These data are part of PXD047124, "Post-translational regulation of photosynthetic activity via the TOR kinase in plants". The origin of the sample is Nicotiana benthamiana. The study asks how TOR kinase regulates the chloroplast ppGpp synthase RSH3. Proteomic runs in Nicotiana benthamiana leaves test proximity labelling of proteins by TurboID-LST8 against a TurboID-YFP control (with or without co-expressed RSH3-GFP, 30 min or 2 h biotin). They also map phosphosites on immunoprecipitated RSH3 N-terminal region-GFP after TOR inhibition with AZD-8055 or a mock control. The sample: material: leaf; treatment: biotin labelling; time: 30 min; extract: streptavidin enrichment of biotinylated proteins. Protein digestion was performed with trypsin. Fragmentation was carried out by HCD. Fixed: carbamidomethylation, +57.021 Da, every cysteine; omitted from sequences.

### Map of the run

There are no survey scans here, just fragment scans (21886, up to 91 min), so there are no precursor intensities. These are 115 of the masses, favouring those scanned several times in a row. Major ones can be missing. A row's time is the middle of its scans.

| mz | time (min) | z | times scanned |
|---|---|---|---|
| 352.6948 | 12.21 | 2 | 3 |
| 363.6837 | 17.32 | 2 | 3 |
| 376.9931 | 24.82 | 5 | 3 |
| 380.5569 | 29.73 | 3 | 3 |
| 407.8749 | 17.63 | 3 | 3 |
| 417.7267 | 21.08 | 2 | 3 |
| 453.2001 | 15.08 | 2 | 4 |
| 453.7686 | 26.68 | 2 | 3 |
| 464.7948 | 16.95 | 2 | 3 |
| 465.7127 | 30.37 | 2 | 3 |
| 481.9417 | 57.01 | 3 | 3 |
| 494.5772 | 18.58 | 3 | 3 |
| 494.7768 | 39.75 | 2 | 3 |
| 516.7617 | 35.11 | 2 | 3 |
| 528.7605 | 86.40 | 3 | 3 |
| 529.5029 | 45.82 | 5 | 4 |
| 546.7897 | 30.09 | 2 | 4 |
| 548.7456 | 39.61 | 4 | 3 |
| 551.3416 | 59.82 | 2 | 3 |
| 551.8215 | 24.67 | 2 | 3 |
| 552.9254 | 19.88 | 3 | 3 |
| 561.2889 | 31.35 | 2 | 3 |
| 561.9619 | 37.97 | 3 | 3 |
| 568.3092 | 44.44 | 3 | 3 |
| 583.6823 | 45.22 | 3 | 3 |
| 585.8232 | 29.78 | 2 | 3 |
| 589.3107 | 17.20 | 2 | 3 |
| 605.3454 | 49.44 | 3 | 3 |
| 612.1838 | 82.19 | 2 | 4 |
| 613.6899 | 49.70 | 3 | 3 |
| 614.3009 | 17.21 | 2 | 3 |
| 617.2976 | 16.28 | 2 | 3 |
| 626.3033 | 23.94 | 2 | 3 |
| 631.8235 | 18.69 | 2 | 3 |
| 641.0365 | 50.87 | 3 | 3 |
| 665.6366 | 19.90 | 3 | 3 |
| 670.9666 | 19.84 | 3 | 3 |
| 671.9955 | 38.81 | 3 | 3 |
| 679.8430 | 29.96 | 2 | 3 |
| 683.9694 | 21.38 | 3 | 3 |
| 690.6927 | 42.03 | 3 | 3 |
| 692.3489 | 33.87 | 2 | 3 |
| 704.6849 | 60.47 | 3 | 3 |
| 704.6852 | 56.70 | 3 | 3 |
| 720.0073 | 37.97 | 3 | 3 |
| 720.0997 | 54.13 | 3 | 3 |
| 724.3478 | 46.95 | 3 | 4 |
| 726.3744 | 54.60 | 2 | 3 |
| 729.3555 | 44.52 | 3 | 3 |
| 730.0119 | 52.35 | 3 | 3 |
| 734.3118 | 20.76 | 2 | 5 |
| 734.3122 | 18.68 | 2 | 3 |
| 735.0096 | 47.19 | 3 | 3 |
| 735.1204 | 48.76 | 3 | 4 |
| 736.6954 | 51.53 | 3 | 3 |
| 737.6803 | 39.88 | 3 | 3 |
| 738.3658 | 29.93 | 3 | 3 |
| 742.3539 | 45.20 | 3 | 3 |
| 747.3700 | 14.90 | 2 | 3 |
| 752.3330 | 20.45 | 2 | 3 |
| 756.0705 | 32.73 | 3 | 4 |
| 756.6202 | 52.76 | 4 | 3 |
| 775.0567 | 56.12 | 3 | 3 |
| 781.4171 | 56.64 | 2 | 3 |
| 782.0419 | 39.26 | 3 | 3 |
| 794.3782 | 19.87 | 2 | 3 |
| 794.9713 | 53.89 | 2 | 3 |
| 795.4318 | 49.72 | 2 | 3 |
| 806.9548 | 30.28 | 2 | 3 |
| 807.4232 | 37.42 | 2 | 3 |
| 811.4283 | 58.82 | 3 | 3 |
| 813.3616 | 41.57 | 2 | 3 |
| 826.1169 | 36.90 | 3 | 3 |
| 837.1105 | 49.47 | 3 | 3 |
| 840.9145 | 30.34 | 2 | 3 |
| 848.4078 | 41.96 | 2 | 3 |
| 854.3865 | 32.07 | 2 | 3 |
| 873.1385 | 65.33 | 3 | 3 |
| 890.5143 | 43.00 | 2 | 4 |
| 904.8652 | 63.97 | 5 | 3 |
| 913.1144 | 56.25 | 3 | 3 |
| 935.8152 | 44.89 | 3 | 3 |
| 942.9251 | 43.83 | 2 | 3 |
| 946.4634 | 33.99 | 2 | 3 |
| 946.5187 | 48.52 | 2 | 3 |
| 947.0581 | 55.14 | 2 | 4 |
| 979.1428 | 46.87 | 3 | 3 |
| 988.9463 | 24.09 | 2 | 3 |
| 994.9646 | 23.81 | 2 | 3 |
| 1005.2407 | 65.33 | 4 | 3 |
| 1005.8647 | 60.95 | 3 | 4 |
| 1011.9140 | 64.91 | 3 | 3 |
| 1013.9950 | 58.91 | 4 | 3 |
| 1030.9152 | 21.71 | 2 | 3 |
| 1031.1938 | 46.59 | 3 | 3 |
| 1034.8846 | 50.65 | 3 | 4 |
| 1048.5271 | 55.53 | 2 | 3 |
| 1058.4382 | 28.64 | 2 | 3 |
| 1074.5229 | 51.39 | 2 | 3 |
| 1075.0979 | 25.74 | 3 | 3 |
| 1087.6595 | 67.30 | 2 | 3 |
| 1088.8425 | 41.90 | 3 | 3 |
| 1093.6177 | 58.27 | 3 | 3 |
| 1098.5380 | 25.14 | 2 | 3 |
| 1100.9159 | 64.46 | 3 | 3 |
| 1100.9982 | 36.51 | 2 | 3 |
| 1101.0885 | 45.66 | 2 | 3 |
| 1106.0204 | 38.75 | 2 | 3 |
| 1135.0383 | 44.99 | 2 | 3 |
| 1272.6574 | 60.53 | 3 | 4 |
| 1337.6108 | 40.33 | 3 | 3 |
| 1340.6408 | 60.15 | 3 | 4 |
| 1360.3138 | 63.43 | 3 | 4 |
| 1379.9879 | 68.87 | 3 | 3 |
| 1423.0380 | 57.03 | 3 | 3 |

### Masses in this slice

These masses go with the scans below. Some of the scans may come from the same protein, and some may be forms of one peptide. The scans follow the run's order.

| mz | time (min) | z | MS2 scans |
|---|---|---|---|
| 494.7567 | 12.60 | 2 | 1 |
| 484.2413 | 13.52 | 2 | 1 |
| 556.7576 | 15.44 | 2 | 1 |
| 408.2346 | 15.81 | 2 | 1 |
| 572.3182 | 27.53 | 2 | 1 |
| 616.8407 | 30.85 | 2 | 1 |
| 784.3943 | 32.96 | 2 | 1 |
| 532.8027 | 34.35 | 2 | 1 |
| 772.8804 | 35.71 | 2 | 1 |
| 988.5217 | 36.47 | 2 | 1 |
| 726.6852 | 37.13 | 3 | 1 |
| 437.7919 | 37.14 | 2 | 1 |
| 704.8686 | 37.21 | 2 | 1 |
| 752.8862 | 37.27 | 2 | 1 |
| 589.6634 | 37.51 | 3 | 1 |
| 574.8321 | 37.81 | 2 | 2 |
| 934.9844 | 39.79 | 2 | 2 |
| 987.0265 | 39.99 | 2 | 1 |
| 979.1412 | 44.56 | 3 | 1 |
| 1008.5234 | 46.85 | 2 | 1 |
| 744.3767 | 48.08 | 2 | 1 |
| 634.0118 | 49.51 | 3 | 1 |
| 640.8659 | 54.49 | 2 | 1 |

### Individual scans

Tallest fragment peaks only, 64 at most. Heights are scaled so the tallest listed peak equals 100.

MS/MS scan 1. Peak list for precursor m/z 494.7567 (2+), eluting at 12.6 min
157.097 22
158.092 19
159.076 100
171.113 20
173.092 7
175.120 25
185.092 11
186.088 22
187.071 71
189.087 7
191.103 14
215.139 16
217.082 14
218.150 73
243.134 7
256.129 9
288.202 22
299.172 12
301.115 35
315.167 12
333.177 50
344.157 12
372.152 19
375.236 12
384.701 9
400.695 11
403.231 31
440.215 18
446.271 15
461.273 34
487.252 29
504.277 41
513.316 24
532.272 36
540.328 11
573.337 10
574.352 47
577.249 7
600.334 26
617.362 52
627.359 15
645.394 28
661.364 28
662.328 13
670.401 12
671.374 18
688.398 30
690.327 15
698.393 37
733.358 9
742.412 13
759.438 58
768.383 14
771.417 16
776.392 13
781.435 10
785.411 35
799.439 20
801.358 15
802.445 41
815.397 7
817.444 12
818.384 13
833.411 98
Possible identities:
1) DANATLDIR (40%)
2) DAANTLDIR (15%)
Ions assigned for the first candidate:
175.120 → y1
288.202 → y2
403.231 → y3
617.362 → y5
688.398 → y6
802.445 → y7
187.071 → b2
301.115 → b3
372.152 → b4
158.092 → y1-17
600.334 → y5-17
671.374 → y6-17
785.411 → y7-17
159.076 → a2
344.157 → a4

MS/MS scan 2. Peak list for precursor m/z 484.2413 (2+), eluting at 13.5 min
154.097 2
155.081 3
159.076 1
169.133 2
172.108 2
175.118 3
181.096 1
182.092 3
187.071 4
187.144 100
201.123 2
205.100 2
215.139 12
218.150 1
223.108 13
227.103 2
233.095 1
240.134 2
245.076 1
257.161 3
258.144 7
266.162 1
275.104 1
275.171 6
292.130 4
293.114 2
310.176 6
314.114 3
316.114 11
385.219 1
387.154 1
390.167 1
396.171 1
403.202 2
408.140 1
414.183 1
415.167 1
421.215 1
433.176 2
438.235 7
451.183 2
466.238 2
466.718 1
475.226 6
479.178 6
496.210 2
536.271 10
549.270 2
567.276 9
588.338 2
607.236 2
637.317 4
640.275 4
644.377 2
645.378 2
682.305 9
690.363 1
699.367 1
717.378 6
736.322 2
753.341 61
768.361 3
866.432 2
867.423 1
Possible identities:
1) TIADEYQK (99%)
Source protein: Annexin (LOC104235316, A0A1U7XCG9, Nicotiana sylvestris)
Ions assigned:
275.171 → y2
438.235 → y3
567.276 → y4
682.305 → y5
753.341 → y6
866.432 → y7
215.139 → b2
257.161 → y2-18
258.144 → y2-17
549.270 → y4-18
187.144 → a2
159.076 → int. AD-28
187.071 → int. AD
245.076 → int. DE
275.104 → int. EY-18
292.130 → int. YQ
293.114 → int. EY
316.114 → int. ADE
408.140 → int. DEY
479.178 → int. ADEY

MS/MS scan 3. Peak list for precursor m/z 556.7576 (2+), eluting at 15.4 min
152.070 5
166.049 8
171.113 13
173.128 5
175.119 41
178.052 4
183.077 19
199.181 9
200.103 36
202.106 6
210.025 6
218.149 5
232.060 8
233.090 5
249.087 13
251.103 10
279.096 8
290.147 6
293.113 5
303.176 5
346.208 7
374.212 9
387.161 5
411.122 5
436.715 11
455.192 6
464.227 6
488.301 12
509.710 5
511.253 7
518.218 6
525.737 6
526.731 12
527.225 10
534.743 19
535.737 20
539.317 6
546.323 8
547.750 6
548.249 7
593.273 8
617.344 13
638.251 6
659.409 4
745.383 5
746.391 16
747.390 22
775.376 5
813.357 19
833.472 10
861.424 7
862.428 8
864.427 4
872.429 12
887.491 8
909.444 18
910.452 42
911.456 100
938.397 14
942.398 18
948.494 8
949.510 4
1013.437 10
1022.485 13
Possible identities:
1) VAEGYEMASR (99%)
Source protein: T-complex protein 1 subunit epsilon (LOC104218922, A0A1U7VZL2, Nicotiana sylvestris)
Ions assigned:
175.119 → y1
464.227 → y4
593.273 → y5
813.357 → y7
942.398 → y8
1013.437 → y9
171.113 → b2
938.397 → b9
547.750 → precursor-18^2+
548.249 → precursor-18^2+ M+1

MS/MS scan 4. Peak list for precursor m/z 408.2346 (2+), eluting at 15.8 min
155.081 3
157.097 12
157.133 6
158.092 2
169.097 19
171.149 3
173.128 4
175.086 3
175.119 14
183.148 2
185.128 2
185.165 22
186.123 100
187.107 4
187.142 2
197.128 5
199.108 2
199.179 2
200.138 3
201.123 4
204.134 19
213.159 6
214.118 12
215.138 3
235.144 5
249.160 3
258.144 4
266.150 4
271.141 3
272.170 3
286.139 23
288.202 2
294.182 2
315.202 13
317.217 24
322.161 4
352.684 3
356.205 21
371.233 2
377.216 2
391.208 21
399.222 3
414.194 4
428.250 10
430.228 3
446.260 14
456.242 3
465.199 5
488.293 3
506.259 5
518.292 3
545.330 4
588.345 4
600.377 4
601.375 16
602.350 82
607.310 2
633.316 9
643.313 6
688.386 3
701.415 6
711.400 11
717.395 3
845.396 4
Possible identities:
1) NVGVELGK (99%)
Source protein: Secoisolariciresinol dehydrogenase isoform X1 (LOC107783690, A0AC58U3E3, Nicotiana tabacum)
Ions assigned:
204.134 → y2
317.217 → y3
446.260 → y4
545.330 → y5
602.350 → y6
701.415 → y7
214.118 → b2
271.141 → b3
187.107 → y2-17
428.250 → y4-18
186.123 → a2
157.097 → int. VG
286.139 → int. GVE
399.222 → int. GVEL

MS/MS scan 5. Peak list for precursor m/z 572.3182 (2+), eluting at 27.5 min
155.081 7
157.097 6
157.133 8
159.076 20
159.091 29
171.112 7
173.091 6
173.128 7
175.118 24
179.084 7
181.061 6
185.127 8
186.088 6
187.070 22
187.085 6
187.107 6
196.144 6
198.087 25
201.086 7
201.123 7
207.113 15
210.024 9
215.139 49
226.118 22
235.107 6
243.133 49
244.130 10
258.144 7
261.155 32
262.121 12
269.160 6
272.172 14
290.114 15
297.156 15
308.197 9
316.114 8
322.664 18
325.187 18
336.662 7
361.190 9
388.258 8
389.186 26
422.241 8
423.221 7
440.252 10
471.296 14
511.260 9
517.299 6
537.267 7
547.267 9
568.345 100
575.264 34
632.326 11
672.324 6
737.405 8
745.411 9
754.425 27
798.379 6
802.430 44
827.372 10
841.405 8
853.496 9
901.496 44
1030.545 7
Possible identities:
1) LEVGLDELQK (99%)
Source protein: peptidylprolyl isomerase (LOC104237661, A0A1U7XKK2, Nicotiana sylvestris)
Ions assigned:
388.258 → y3
517.299 → y4
632.326 → y5
745.411 → y6
802.430 → y7
901.496 → y8
1030.545 → y9
243.133 → b2
258.144 → y2-17
215.139 → a2

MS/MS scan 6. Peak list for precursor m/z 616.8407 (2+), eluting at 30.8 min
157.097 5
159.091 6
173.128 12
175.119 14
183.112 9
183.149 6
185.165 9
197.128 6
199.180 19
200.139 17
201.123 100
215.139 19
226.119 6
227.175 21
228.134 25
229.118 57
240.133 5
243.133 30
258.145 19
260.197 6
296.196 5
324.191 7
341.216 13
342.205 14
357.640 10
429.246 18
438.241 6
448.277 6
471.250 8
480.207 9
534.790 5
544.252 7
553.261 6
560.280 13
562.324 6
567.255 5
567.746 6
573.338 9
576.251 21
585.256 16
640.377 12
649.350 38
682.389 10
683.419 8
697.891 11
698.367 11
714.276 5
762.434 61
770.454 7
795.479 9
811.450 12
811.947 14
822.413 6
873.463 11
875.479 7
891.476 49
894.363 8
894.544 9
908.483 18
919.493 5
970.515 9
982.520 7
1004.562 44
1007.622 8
Possible identities:
1) DILEISNTSLK (99%)
Source protein: Phosphotransferase (LOC104248401, A0A1U7YGL6, Nicotiana sylvestris)
Ions assigned:
260.197 → y2
448.277 → y4
562.324 → y5
649.350 → y6
762.434 → y7
891.476 → y8
1004.562 → y9
229.118 → b2
342.205 → b3
471.250 → b4
873.463 → y8-18
324.191 → b3-18
201.123 → a2
199.180 → int. IL-28
215.139 → int. LE-28
227.175 → int. IL
243.133 → int. LE

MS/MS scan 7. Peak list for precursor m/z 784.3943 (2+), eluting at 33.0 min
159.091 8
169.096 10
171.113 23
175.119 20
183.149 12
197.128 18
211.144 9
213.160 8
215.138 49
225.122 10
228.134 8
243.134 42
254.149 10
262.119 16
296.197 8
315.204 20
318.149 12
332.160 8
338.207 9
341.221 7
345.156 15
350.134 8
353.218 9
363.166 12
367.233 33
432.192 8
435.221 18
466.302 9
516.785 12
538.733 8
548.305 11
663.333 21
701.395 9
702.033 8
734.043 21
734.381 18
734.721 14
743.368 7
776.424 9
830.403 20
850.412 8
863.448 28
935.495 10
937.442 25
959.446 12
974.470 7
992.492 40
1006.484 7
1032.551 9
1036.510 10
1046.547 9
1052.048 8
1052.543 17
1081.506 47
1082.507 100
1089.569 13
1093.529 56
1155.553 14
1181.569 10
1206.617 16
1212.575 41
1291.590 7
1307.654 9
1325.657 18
Possible identities:
1) ELLGYESIDLSNSK (99%)
Source protein: Uncharacterized protein LOC104248856 (LOC104248856, A0A1U7YHB2, Nicotiana sylvestris)
Ions assigned:
435.221 → y4
548.305 → y5
663.333 → y6
863.448 → y8
992.492 → y9
1155.553 → y10
1212.575 → y11
1325.657 → y12
243.134 → b2
1307.654 → y12-18
225.122 → b2-18
338.207 → b3-18
215.138 → a2
350.134 → int. GYE

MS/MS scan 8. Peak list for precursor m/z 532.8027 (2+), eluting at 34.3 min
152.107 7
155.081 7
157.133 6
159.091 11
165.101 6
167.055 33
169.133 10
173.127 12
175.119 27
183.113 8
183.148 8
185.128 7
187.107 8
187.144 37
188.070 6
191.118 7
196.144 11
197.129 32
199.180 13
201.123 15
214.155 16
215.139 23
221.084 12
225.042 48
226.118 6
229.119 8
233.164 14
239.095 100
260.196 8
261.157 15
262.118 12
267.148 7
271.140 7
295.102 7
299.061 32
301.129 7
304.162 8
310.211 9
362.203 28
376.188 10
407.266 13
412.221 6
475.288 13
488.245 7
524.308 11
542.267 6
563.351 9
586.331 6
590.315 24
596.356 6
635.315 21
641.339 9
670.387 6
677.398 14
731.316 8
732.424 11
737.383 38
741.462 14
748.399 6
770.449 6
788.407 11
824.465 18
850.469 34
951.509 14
Possible identities:
1) LTLFDITNK (99%)
Source protein: a variant or close relative of Pyrophosphate--fructose 6-phosphate 1-phosphotransferase subunit alpha (LOC104227347, A0A1U7WD12, Nicotiana sylvestris)
Ions assigned:
261.157 → y2
362.203 → y3
737.383 → y6
850.469 → y7
951.509 → y8
215.139 → b2
475.288 → b4
590.315 → b5
197.129 → b2-18
310.211 → b3-18
187.144 → a2
376.188 → int. LFD

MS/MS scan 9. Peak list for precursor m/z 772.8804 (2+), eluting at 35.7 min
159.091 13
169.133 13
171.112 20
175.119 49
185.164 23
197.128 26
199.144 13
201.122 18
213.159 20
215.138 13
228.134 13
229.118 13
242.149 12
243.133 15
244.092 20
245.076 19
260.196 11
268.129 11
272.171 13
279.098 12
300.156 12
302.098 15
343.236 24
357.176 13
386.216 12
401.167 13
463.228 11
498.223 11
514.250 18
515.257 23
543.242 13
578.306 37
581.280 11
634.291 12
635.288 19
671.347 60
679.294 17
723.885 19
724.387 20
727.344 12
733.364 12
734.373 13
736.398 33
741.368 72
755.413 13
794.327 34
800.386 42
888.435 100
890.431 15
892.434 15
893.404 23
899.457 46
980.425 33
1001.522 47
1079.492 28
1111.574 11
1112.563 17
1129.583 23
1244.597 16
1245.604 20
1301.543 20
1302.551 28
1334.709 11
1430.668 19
Possible identities:
1) IGEDQLFYFQQR as its M+1 isotope (90%)
Ions assigned:
175.119 → y1
578.306 → y4
741.368 → y5
888.435 → y6
1001.522 → y7
1129.583 → y8
1244.597 → y9
1430.668 → y11
171.112 → b2
300.156 → b3
543.242 → b5
1112.563 → y8-17
302.098 → int. GED
357.176 → int. DQL
1245.604 → y9 M+1

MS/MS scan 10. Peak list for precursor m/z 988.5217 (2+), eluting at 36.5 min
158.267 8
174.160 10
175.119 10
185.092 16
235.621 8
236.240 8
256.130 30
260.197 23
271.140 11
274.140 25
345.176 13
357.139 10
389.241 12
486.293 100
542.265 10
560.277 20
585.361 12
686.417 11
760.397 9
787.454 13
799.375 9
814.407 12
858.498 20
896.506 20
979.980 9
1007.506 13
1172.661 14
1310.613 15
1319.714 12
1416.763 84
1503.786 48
Possible identities:
1) TTAAQSPFSNIATTVPELK (99%)
Source protein: glycerophosphodiester phosphodiesterase (NtGPDL, Q2WGN6, Nicotiana tabacum)
Ions assigned:
260.197 → y2
389.241 → y3
486.293 → y4
585.361 → y5
686.417 → y6
787.454 → y7
858.498 → y8
1172.661 → y11
1319.714 → y12
1416.763 → y13
1503.786 → y14
274.140 → b3
345.176 → b4
560.277 → b6
185.092 → b2-18
256.130 → b3-18
542.265 → b6-18
271.140 → int. AAQ

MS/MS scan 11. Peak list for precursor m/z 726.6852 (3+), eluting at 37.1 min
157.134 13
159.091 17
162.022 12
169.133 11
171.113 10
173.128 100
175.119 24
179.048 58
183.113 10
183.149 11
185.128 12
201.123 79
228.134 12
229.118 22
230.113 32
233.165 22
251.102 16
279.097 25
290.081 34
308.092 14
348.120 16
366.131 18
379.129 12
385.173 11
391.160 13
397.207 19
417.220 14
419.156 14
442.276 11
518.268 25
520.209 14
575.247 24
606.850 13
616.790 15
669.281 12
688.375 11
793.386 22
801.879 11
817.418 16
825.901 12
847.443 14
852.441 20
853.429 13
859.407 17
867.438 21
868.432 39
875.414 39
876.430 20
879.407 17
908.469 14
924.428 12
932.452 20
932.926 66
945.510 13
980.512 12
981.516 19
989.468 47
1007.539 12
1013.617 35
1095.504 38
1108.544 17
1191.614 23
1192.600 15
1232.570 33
Possible identities:
1) SLIDFQELHYDEGITAGNR (99%)
Source protein: 3'-N-debenzoyl-2'-deoxytaxol N-benzoyltransferase-like (LOC104238638, A0A1U7XP11, Nicotiana sylvestris)
Ions assigned:
175.119 → y1
417.220 → y4
518.268 → y5
688.375 → y7
817.418 → y8
932.452 → y9
1095.504 → y10
1232.570 → y11
616.790 → y11^2+
801.879 → y14^2+
875.414 → y15^2+
932.926 → y16^2+
989.468 → y17^2+
201.123 → b2
183.113 → b2-18
173.128 → a2
230.113 → int. TAG
391.160 → int. DFQ

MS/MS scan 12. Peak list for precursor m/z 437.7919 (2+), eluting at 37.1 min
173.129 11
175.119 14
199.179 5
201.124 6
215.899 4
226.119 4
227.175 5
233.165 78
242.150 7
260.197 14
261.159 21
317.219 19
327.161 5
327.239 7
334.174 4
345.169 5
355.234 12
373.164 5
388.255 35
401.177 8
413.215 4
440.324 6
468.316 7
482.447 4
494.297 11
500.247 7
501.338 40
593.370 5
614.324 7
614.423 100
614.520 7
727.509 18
Possible identities:
1) FLILAGLK (99%)
Source protein: Eukaryotic translation initiation factor 3 subunit B (LOC104243591, A0A1U7YCY4, Nicotiana sylvestris)
Ions assigned:
260.197 → y2
317.219 → y3
388.255 → y4
501.338 → y5
614.423 → y6
727.509 → y7
261.159 → b2
233.165 → a2
199.179 → int. LI-28
227.175 → int. LI
242.150 → int. LAG
355.234 → int. ILAG

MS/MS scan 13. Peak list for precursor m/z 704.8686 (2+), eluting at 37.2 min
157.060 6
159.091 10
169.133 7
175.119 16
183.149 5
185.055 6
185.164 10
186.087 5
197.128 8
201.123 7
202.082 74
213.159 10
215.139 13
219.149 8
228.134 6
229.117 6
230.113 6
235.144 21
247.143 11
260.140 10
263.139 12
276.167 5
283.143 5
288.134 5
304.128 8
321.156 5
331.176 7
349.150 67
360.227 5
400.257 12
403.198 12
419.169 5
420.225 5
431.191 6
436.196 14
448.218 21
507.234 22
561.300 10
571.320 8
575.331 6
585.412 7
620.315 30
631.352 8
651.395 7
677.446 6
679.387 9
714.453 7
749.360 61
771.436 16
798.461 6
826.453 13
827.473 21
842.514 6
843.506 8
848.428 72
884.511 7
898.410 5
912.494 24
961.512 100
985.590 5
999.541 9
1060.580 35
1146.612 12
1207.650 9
Possible identities:
1) SNFVLVEIACTR (99%)
Source protein: Annexin (LOC104235316, A0A1U7XCG9, Nicotiana sylvestris)
Ions assigned:
175.119 → y1
276.167 → y2
436.196 → y3
507.234 → y4
620.315 → y5
749.360 → y6
848.428 → y7
961.512 → y8
1060.580 → y9
1207.650 → y10
202.082 → b2
349.150 → b3
448.218 → b4
561.300 → b5
419.169 → y3-17
185.055 → b2-17
431.191 → b4-17
321.156 → a3
420.225 → a4
185.164 → int. VL-28
201.123 → int. VE-28
213.159 → int. VL
219.149 → int. FV-28
229.117 → int. VE
247.143 → int. FV
360.227 → int. FVL
Probable second peptide in the scan: VYFDISIGNPVGK, 2+, precursor 704.88. Ions: b2 263.139, y4 400.257, y6 571.320, y8 771.436, y10 999.541, y11 1146.612

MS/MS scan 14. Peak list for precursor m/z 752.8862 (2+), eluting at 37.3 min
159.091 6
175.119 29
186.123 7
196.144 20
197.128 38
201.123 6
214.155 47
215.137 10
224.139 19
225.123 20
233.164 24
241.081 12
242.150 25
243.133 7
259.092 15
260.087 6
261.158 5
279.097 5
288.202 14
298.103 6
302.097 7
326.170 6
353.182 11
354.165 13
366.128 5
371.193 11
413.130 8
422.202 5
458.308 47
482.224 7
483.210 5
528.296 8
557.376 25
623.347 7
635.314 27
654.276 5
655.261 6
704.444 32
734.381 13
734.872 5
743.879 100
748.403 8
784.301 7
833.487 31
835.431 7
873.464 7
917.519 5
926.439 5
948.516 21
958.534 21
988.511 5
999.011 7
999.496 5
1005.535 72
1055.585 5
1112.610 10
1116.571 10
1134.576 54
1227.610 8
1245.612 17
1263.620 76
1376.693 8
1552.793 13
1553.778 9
Possible identities:
1) QLEEGDEFVGLLR (99%)
Source protein: Annexin (LOC104235316, A0A1U7XCG9, Nicotiana sylvestris)
Ions assigned:
175.119 → y1
288.202 → y2
458.308 → y4
557.376 → y5
704.444 → y6
833.487 → y7
948.516 → y8
1005.535 → y9
1134.576 → y10
1263.620 → y11
1376.693 → y12
242.150 → b2
371.193 → b3
988.511 → y9-17
1116.571 → y10-18
1245.612 → y11-18
224.139 → b2-18
225.123 → b2-17
353.182 → b3-18
354.165 → b3-17
482.224 → b4-18
483.210 → b4-17
654.276 → b6-18
655.261 → b6-17
784.301 → b7-17
214.155 → a2
743.879 → precursor-18^2+
215.137 → int. LE-28
241.081 → int. EE-18
243.133 → int. LE
259.092 → int. EE
302.097 → int. EGD

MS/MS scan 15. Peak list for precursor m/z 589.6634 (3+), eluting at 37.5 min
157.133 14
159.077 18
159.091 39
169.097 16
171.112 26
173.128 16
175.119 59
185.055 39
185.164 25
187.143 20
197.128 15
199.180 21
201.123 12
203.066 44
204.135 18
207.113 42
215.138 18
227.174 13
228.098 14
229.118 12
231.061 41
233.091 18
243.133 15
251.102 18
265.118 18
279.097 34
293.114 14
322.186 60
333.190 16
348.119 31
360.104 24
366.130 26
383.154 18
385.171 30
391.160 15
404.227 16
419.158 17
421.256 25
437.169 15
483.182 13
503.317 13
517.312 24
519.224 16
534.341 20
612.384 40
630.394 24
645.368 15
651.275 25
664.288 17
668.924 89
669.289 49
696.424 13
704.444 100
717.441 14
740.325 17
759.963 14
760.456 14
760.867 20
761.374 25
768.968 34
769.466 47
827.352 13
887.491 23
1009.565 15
Possible identities:
1) DDEALNRPLILQLTR (99%)
Source protein: 3'-N-debenzoyl-2'-deoxytaxol N-benzoyltransferase-like (LOC104238638, A0A1U7XP11, Nicotiana sylvestris)
Ions assigned:
175.119 → y1
517.312 → y4
630.394 → y5
612.384 → y10^2+
668.924 → y11^2+
704.444 → y12^2+
768.968 → y13^2+
231.061 → b2
360.104 → b3
759.963 → y13-18^2+
760.456 → y13-17^2+
203.066 → a2
769.466 → y13^2+ M+1

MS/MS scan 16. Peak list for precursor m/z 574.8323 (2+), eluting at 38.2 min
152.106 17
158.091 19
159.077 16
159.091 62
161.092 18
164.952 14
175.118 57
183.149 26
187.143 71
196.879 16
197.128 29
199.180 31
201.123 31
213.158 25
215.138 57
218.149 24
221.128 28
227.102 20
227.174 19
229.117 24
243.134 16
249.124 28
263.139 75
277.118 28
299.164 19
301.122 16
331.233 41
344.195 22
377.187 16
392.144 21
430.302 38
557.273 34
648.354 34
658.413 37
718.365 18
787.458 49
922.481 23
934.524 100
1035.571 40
Possible identities:
1) LTFEDLVIAK (99%)
Source protein: Uncharacterized protein LOC107761504 (LOC107761504, A0A1S3X673, Nicotiana tabacum)
Ions assigned:
218.149 → y2
331.233 → y3
430.302 → y4
658.413 → y6
787.458 → y7
934.524 → y8
1035.571 → y9
215.138 → b2
201.123 → y2-17
197.128 → b2-18
344.195 → b3-18
187.143 → a2
213.158 → int. LV
221.128 → int. TF-28
229.117 → int. DL
249.124 → int. TF
277.118 → int. FE
392.144 → int. FED

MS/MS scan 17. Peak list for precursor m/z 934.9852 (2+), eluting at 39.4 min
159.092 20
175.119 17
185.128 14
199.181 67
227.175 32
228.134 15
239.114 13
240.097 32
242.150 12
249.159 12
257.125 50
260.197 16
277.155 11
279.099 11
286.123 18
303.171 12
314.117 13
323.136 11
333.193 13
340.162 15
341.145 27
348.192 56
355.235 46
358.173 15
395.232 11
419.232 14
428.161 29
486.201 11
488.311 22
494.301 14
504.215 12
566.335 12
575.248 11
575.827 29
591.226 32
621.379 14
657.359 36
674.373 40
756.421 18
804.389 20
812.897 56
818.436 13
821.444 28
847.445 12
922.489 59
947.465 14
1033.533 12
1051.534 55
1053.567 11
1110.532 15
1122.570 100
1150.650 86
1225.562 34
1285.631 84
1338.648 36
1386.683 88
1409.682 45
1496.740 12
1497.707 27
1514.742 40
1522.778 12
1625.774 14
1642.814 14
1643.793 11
Possible identities:
1) LIQQTYAETFGEDLLK (99%)
Source protein: Annexin (LOC104235316, A0A1U7XCG9, Nicotiana sylvestris)
Ions assigned:
260.197 → y2
488.311 → y4
674.373 → y6
821.444 → y7
922.489 → y8
1051.534 → y9
1122.570 → y10
1285.631 → y11
1386.683 → y12
1514.742 → y13
1642.814 → y14
227.175 → b2
355.235 → b3
818.436 → b7
1033.533 → y9-18
1496.740 → y13-18
1497.707 → y13-17
1625.774 → y14-17
812.897 → y14-18^2+
566.335 → b5-18
199.181 → a2
242.150 → int. IQ
257.125 → int. QQ
340.162 → int. QQT-18
358.173 → int. QQT
Probable second peptide in the scan: LAYIALDYEQELETAK, 2+, precursor 935.48. Ions: b2 185.128, b3 348.192, y8 947.465, y9 1110.532, y10 1225.562, y11 1338.648, y12 1409.682

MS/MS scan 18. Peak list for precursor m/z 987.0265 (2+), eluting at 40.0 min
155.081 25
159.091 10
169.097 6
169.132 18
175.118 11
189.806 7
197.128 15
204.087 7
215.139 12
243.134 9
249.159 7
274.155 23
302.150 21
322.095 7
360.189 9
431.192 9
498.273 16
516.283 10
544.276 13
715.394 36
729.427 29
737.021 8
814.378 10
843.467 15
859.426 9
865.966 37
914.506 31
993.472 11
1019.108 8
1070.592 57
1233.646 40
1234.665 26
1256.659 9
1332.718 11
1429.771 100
Possible identities:
1) EIPGFPVYGVANPTVSGIR (99%)
Source protein: Paladin (LOC104212211, A0A1U7VBQ5, Nicotiana sylvestris)
Ions assigned:
175.118 → y1
729.427 → y7
843.467 → y8
914.506 → y9
1070.592 → y11
1233.646 → y12
1332.718 → y13
1429.771 → y14
715.394 → y14^2+
865.966 → y17^2+
243.134 → b2
544.276 → b5
215.139 → a2
516.283 → a5
155.081 → int. PG
169.132 → int. PV-28
197.128 → int. PV
302.150 → int. PGF
360.189 → int. PVY
498.273 → int. PGFPV

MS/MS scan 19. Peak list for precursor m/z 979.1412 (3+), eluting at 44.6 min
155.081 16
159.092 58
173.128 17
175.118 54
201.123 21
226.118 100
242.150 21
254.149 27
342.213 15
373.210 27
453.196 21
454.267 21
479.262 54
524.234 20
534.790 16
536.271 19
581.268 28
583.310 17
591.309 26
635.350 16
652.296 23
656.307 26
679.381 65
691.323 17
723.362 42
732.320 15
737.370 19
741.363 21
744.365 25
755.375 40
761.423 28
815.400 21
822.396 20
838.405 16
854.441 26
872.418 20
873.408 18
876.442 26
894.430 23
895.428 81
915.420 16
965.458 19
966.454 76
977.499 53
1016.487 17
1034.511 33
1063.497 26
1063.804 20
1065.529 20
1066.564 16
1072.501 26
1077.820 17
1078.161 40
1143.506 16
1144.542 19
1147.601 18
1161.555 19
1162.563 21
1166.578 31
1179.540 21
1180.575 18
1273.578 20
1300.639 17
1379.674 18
Possible identities: unassigned

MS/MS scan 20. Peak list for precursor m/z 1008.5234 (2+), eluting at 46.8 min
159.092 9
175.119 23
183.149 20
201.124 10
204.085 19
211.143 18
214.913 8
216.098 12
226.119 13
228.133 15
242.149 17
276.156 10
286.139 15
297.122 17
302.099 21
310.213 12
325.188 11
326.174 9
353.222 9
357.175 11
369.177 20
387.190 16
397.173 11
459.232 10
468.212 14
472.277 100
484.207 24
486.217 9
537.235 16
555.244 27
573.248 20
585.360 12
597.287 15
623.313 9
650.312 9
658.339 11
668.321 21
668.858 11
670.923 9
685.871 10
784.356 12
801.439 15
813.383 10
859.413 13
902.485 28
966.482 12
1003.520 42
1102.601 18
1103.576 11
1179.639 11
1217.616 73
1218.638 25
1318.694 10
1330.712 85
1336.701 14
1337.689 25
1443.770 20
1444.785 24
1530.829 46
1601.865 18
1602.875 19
Possible identities:
1) EDGLASIIDVTTSELPVEK (99%)
Source protein: ER membrane protein complex subunit 1 (LOC104234051, A0A1U7X4Q3, Nicotiana sylvestris)
Ions assigned:
276.156 → y2
472.277 → y4
585.360 → y5
801.439 → y7
902.485 → y8
1102.601 → y10
1330.712 → y12
1530.829 → y14
1601.865 → y15
302.099 → b3
486.217 → b5
573.248 → b6
397.173 → b4-18
468.212 → b5-18
555.244 → b6-18
668.321 → b7-18
183.149 → int. LP-28
201.124 → int. SI
211.143 → int. LP
242.149 → int. GLA
286.139 → int. DGL
310.213 → int. LPV
326.174 → int. PVE
357.175 → int. DGLA
1602.875 → y15 M+1

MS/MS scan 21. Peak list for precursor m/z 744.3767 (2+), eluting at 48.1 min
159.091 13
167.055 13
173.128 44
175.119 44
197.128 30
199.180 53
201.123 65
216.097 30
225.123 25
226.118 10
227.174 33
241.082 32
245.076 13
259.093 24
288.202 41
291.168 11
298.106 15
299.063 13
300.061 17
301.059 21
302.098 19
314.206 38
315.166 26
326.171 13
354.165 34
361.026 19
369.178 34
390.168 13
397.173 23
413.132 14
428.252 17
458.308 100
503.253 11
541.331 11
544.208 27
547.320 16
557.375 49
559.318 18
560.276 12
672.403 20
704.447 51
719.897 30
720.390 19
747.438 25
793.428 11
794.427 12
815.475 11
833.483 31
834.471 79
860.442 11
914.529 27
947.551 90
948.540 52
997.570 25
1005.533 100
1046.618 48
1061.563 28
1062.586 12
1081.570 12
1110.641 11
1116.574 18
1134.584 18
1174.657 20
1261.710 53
Compared with scan 14, this peptide measures about 17.02 Da lighter. Recurring here: that scan's y1, y2, y4, y5, y6, y7, y9 and y10. Shifted by that mass: scan 14's b3 to 354.165.
Possible identities:
1) [-17.0265]-QLEEGDEFVGLLR (90%)
Source protein: Annexin (LOC104235316, A0A1U7XCG9, Nicotiana sylvestris)
Ions assigned:
175.119 → y1
288.202 → y2
458.308 → y4
557.375 → y5
704.447 → y6
833.483 → y7
1005.533 → y9
1134.584 → y10
225.123 → b2
354.165 → b3
815.475 → y7-18
1116.574 → y10-18
197.128 → a2
326.171 → a3
302.098 → int. EGD
Probable second peptide in the scan: LISQVISSLTASLR, 2+, precursor 744.44. Ions: b2 227.174, b3 314.206, b5 541.331, y5 547.320, y7 747.438, y8 834.471, y9 947.551, y10 1046.618, y12 1261.710

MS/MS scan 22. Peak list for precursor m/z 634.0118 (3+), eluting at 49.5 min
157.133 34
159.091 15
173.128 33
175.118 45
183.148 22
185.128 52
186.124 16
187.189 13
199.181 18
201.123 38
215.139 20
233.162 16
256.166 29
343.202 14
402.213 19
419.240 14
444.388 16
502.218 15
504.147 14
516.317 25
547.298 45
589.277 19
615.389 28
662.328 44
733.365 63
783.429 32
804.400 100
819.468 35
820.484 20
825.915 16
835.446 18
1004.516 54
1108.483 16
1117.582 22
Possible identities:
1) LAAIGEDLLSIAADQPFR (99%)
Source protein: Uncharacterized aarF domain-containing protein kinase At1g79600, chloroplastic (LOC104220054, A0A1U7VS18, Nicotiana sylvestris)
Ions assigned:
175.118 → y1
419.240 → y3
547.298 → y4
662.328 → y5
733.365 → y6
804.400 → y7
1004.516 → y9
185.128 → b2
256.166 → b3
783.429 → b8
402.213 → y3-17
157.133 → a2
173.128 → int. LS-28
201.123 → int. LS

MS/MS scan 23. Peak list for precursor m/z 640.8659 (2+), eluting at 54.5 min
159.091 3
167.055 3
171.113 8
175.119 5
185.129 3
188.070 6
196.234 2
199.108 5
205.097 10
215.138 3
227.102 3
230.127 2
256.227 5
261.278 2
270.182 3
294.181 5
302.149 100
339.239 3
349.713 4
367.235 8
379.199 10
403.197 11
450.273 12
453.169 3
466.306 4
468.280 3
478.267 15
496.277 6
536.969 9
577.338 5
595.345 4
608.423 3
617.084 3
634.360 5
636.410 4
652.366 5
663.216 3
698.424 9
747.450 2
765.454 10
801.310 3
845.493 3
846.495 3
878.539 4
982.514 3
Possible identities:
1) EPLGVVGLITPW (99%)
Source protein: Betaine aldehyde dehydrogenase, chloroplastic-like (LOC104245802, A0A1U7YLS3, Nicotiana sylvestris)
Ions assigned:
205.097 → y1
302.149 → y2
403.197 → y3
227.102 → b2
496.277 → b5
595.345 → b6
652.366 → b7
765.454 → b8
878.539 → b9
379.199 → b4-18
478.267 → b5-18
577.338 → b6-18
634.360 → b7-18
199.108 → a2
468.280 → a5
171.113 → int. LG
215.138 → int. IT
270.182 → int. LGV
367.235 → int. PLGV
159.091 → immonium W

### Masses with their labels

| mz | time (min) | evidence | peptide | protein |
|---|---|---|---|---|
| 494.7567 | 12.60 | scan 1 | DANATLDIR (only a guess) | - |
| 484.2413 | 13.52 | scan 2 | TIADEYQK | Annexin (A0A1U7XCG9) |
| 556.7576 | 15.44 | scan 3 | VAEGYEMASR | T-complex protein 1 subunit epsilon (A0A1U7VZL2) |
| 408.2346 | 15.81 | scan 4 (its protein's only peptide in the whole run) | NVGVELGK | Secoisolariciresinol dehydrogenase isoform X1 (A0AC58U3E3) (rests on one peptide) |
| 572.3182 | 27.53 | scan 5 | LEVGLDELQK | peptidylprolyl isomerase (A0A1U7XKK2) |
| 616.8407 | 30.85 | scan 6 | DILEISNTSLK | Phosphotransferase (A0A1U7YGL6) |
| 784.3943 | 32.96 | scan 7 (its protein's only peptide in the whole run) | ELLGYESIDLSNSK | Uncharacterized protein LOC104248856 (A0A1U7YHB2) (rests on one peptide) |
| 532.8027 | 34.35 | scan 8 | LTLFDITNK | a variant or close relative of Pyrophosphate--fructose 6-phosphate 1-phosphotransferase subunit alpha (A0A1U7WD12) |
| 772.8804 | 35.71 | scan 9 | IGEDQLFYFQQR as its M+1 isotope | - |
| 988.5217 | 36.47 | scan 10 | TTAAQSPFSNIATTVPELK | NtGPDL |
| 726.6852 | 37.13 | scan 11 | SLIDFQELHYDEGITAGNR | 3'-N-debenzoyl-2'-deoxytaxol N-benzoyltransferase-like (A0A1U7XP11) |
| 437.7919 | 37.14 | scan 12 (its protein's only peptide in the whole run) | FLILAGLK | Eukaryotic translation initiation factor 3 subunit B (A0A1U7YCY4) (rests on one peptide) |
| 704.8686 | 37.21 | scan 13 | SNFVLVEIACTR | Annexin (A0A1U7XCG9) |
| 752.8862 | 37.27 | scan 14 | QLEEGDEFVGLLR | Annexin (A0A1U7XCG9) |
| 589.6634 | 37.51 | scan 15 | DDEALNRPLILQLTR | 3'-N-debenzoyl-2'-deoxytaxol N-benzoyltransferase-like (A0A1U7XP11) |
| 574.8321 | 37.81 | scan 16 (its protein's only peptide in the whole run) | LTFEDLVIAK | Uncharacterized protein LOC107761504 (A0A1S3X673) (rests on one peptide) |
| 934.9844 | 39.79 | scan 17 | LIQQTYAETFGEDLLK | Annexin (A0A1U7XCG9) |
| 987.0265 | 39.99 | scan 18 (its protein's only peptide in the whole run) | EIPGFPVYGVANPTVSGIR | Paladin (A0A1U7VBQ5) (rests on one peptide) |
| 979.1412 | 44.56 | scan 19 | unlabelled | - |
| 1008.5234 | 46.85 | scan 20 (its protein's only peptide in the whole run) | EDGLASIIDVTTSELPVEK | ER membrane protein complex subunit 1 (A0A1U7X4Q3) (rests on one peptide) |
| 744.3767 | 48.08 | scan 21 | [-17.0265]-QLEEGDEFVGLLR | Annexin (A0A1U7XCG9) |
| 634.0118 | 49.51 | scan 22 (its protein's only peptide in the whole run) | LAAIGEDLLSIAADQPFR | Uncharacterized aarF domain-containing protein kinase At1g79600, chloroplastic (A0A1U7VS18) (rests on one peptide) |
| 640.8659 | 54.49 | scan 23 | EPLGVVGLITPW | Betaine aldehyde dehydrogenase, chloroplastic-like (A0A1U7YLS3) |

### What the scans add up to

- Scans 2, 13, 14, 17 and 21: 4 peptides of Annexin (LOC104235316, A0A1U7XCG9, Nicotiana sylvestris). These scans cover residues 48-63, 102-113, 219-231 and 276-283 of its 314 residues.
- Scans 11 and 15: 2 peptides of 3'-N-debenzoyl-2'-deoxytaxol N-benzoyltransferase-like (LOC104238638, A0A1U7XP11, Nicotiana sylvestris). These scans cover residues 130-144 and 343-361 of its 442 residues.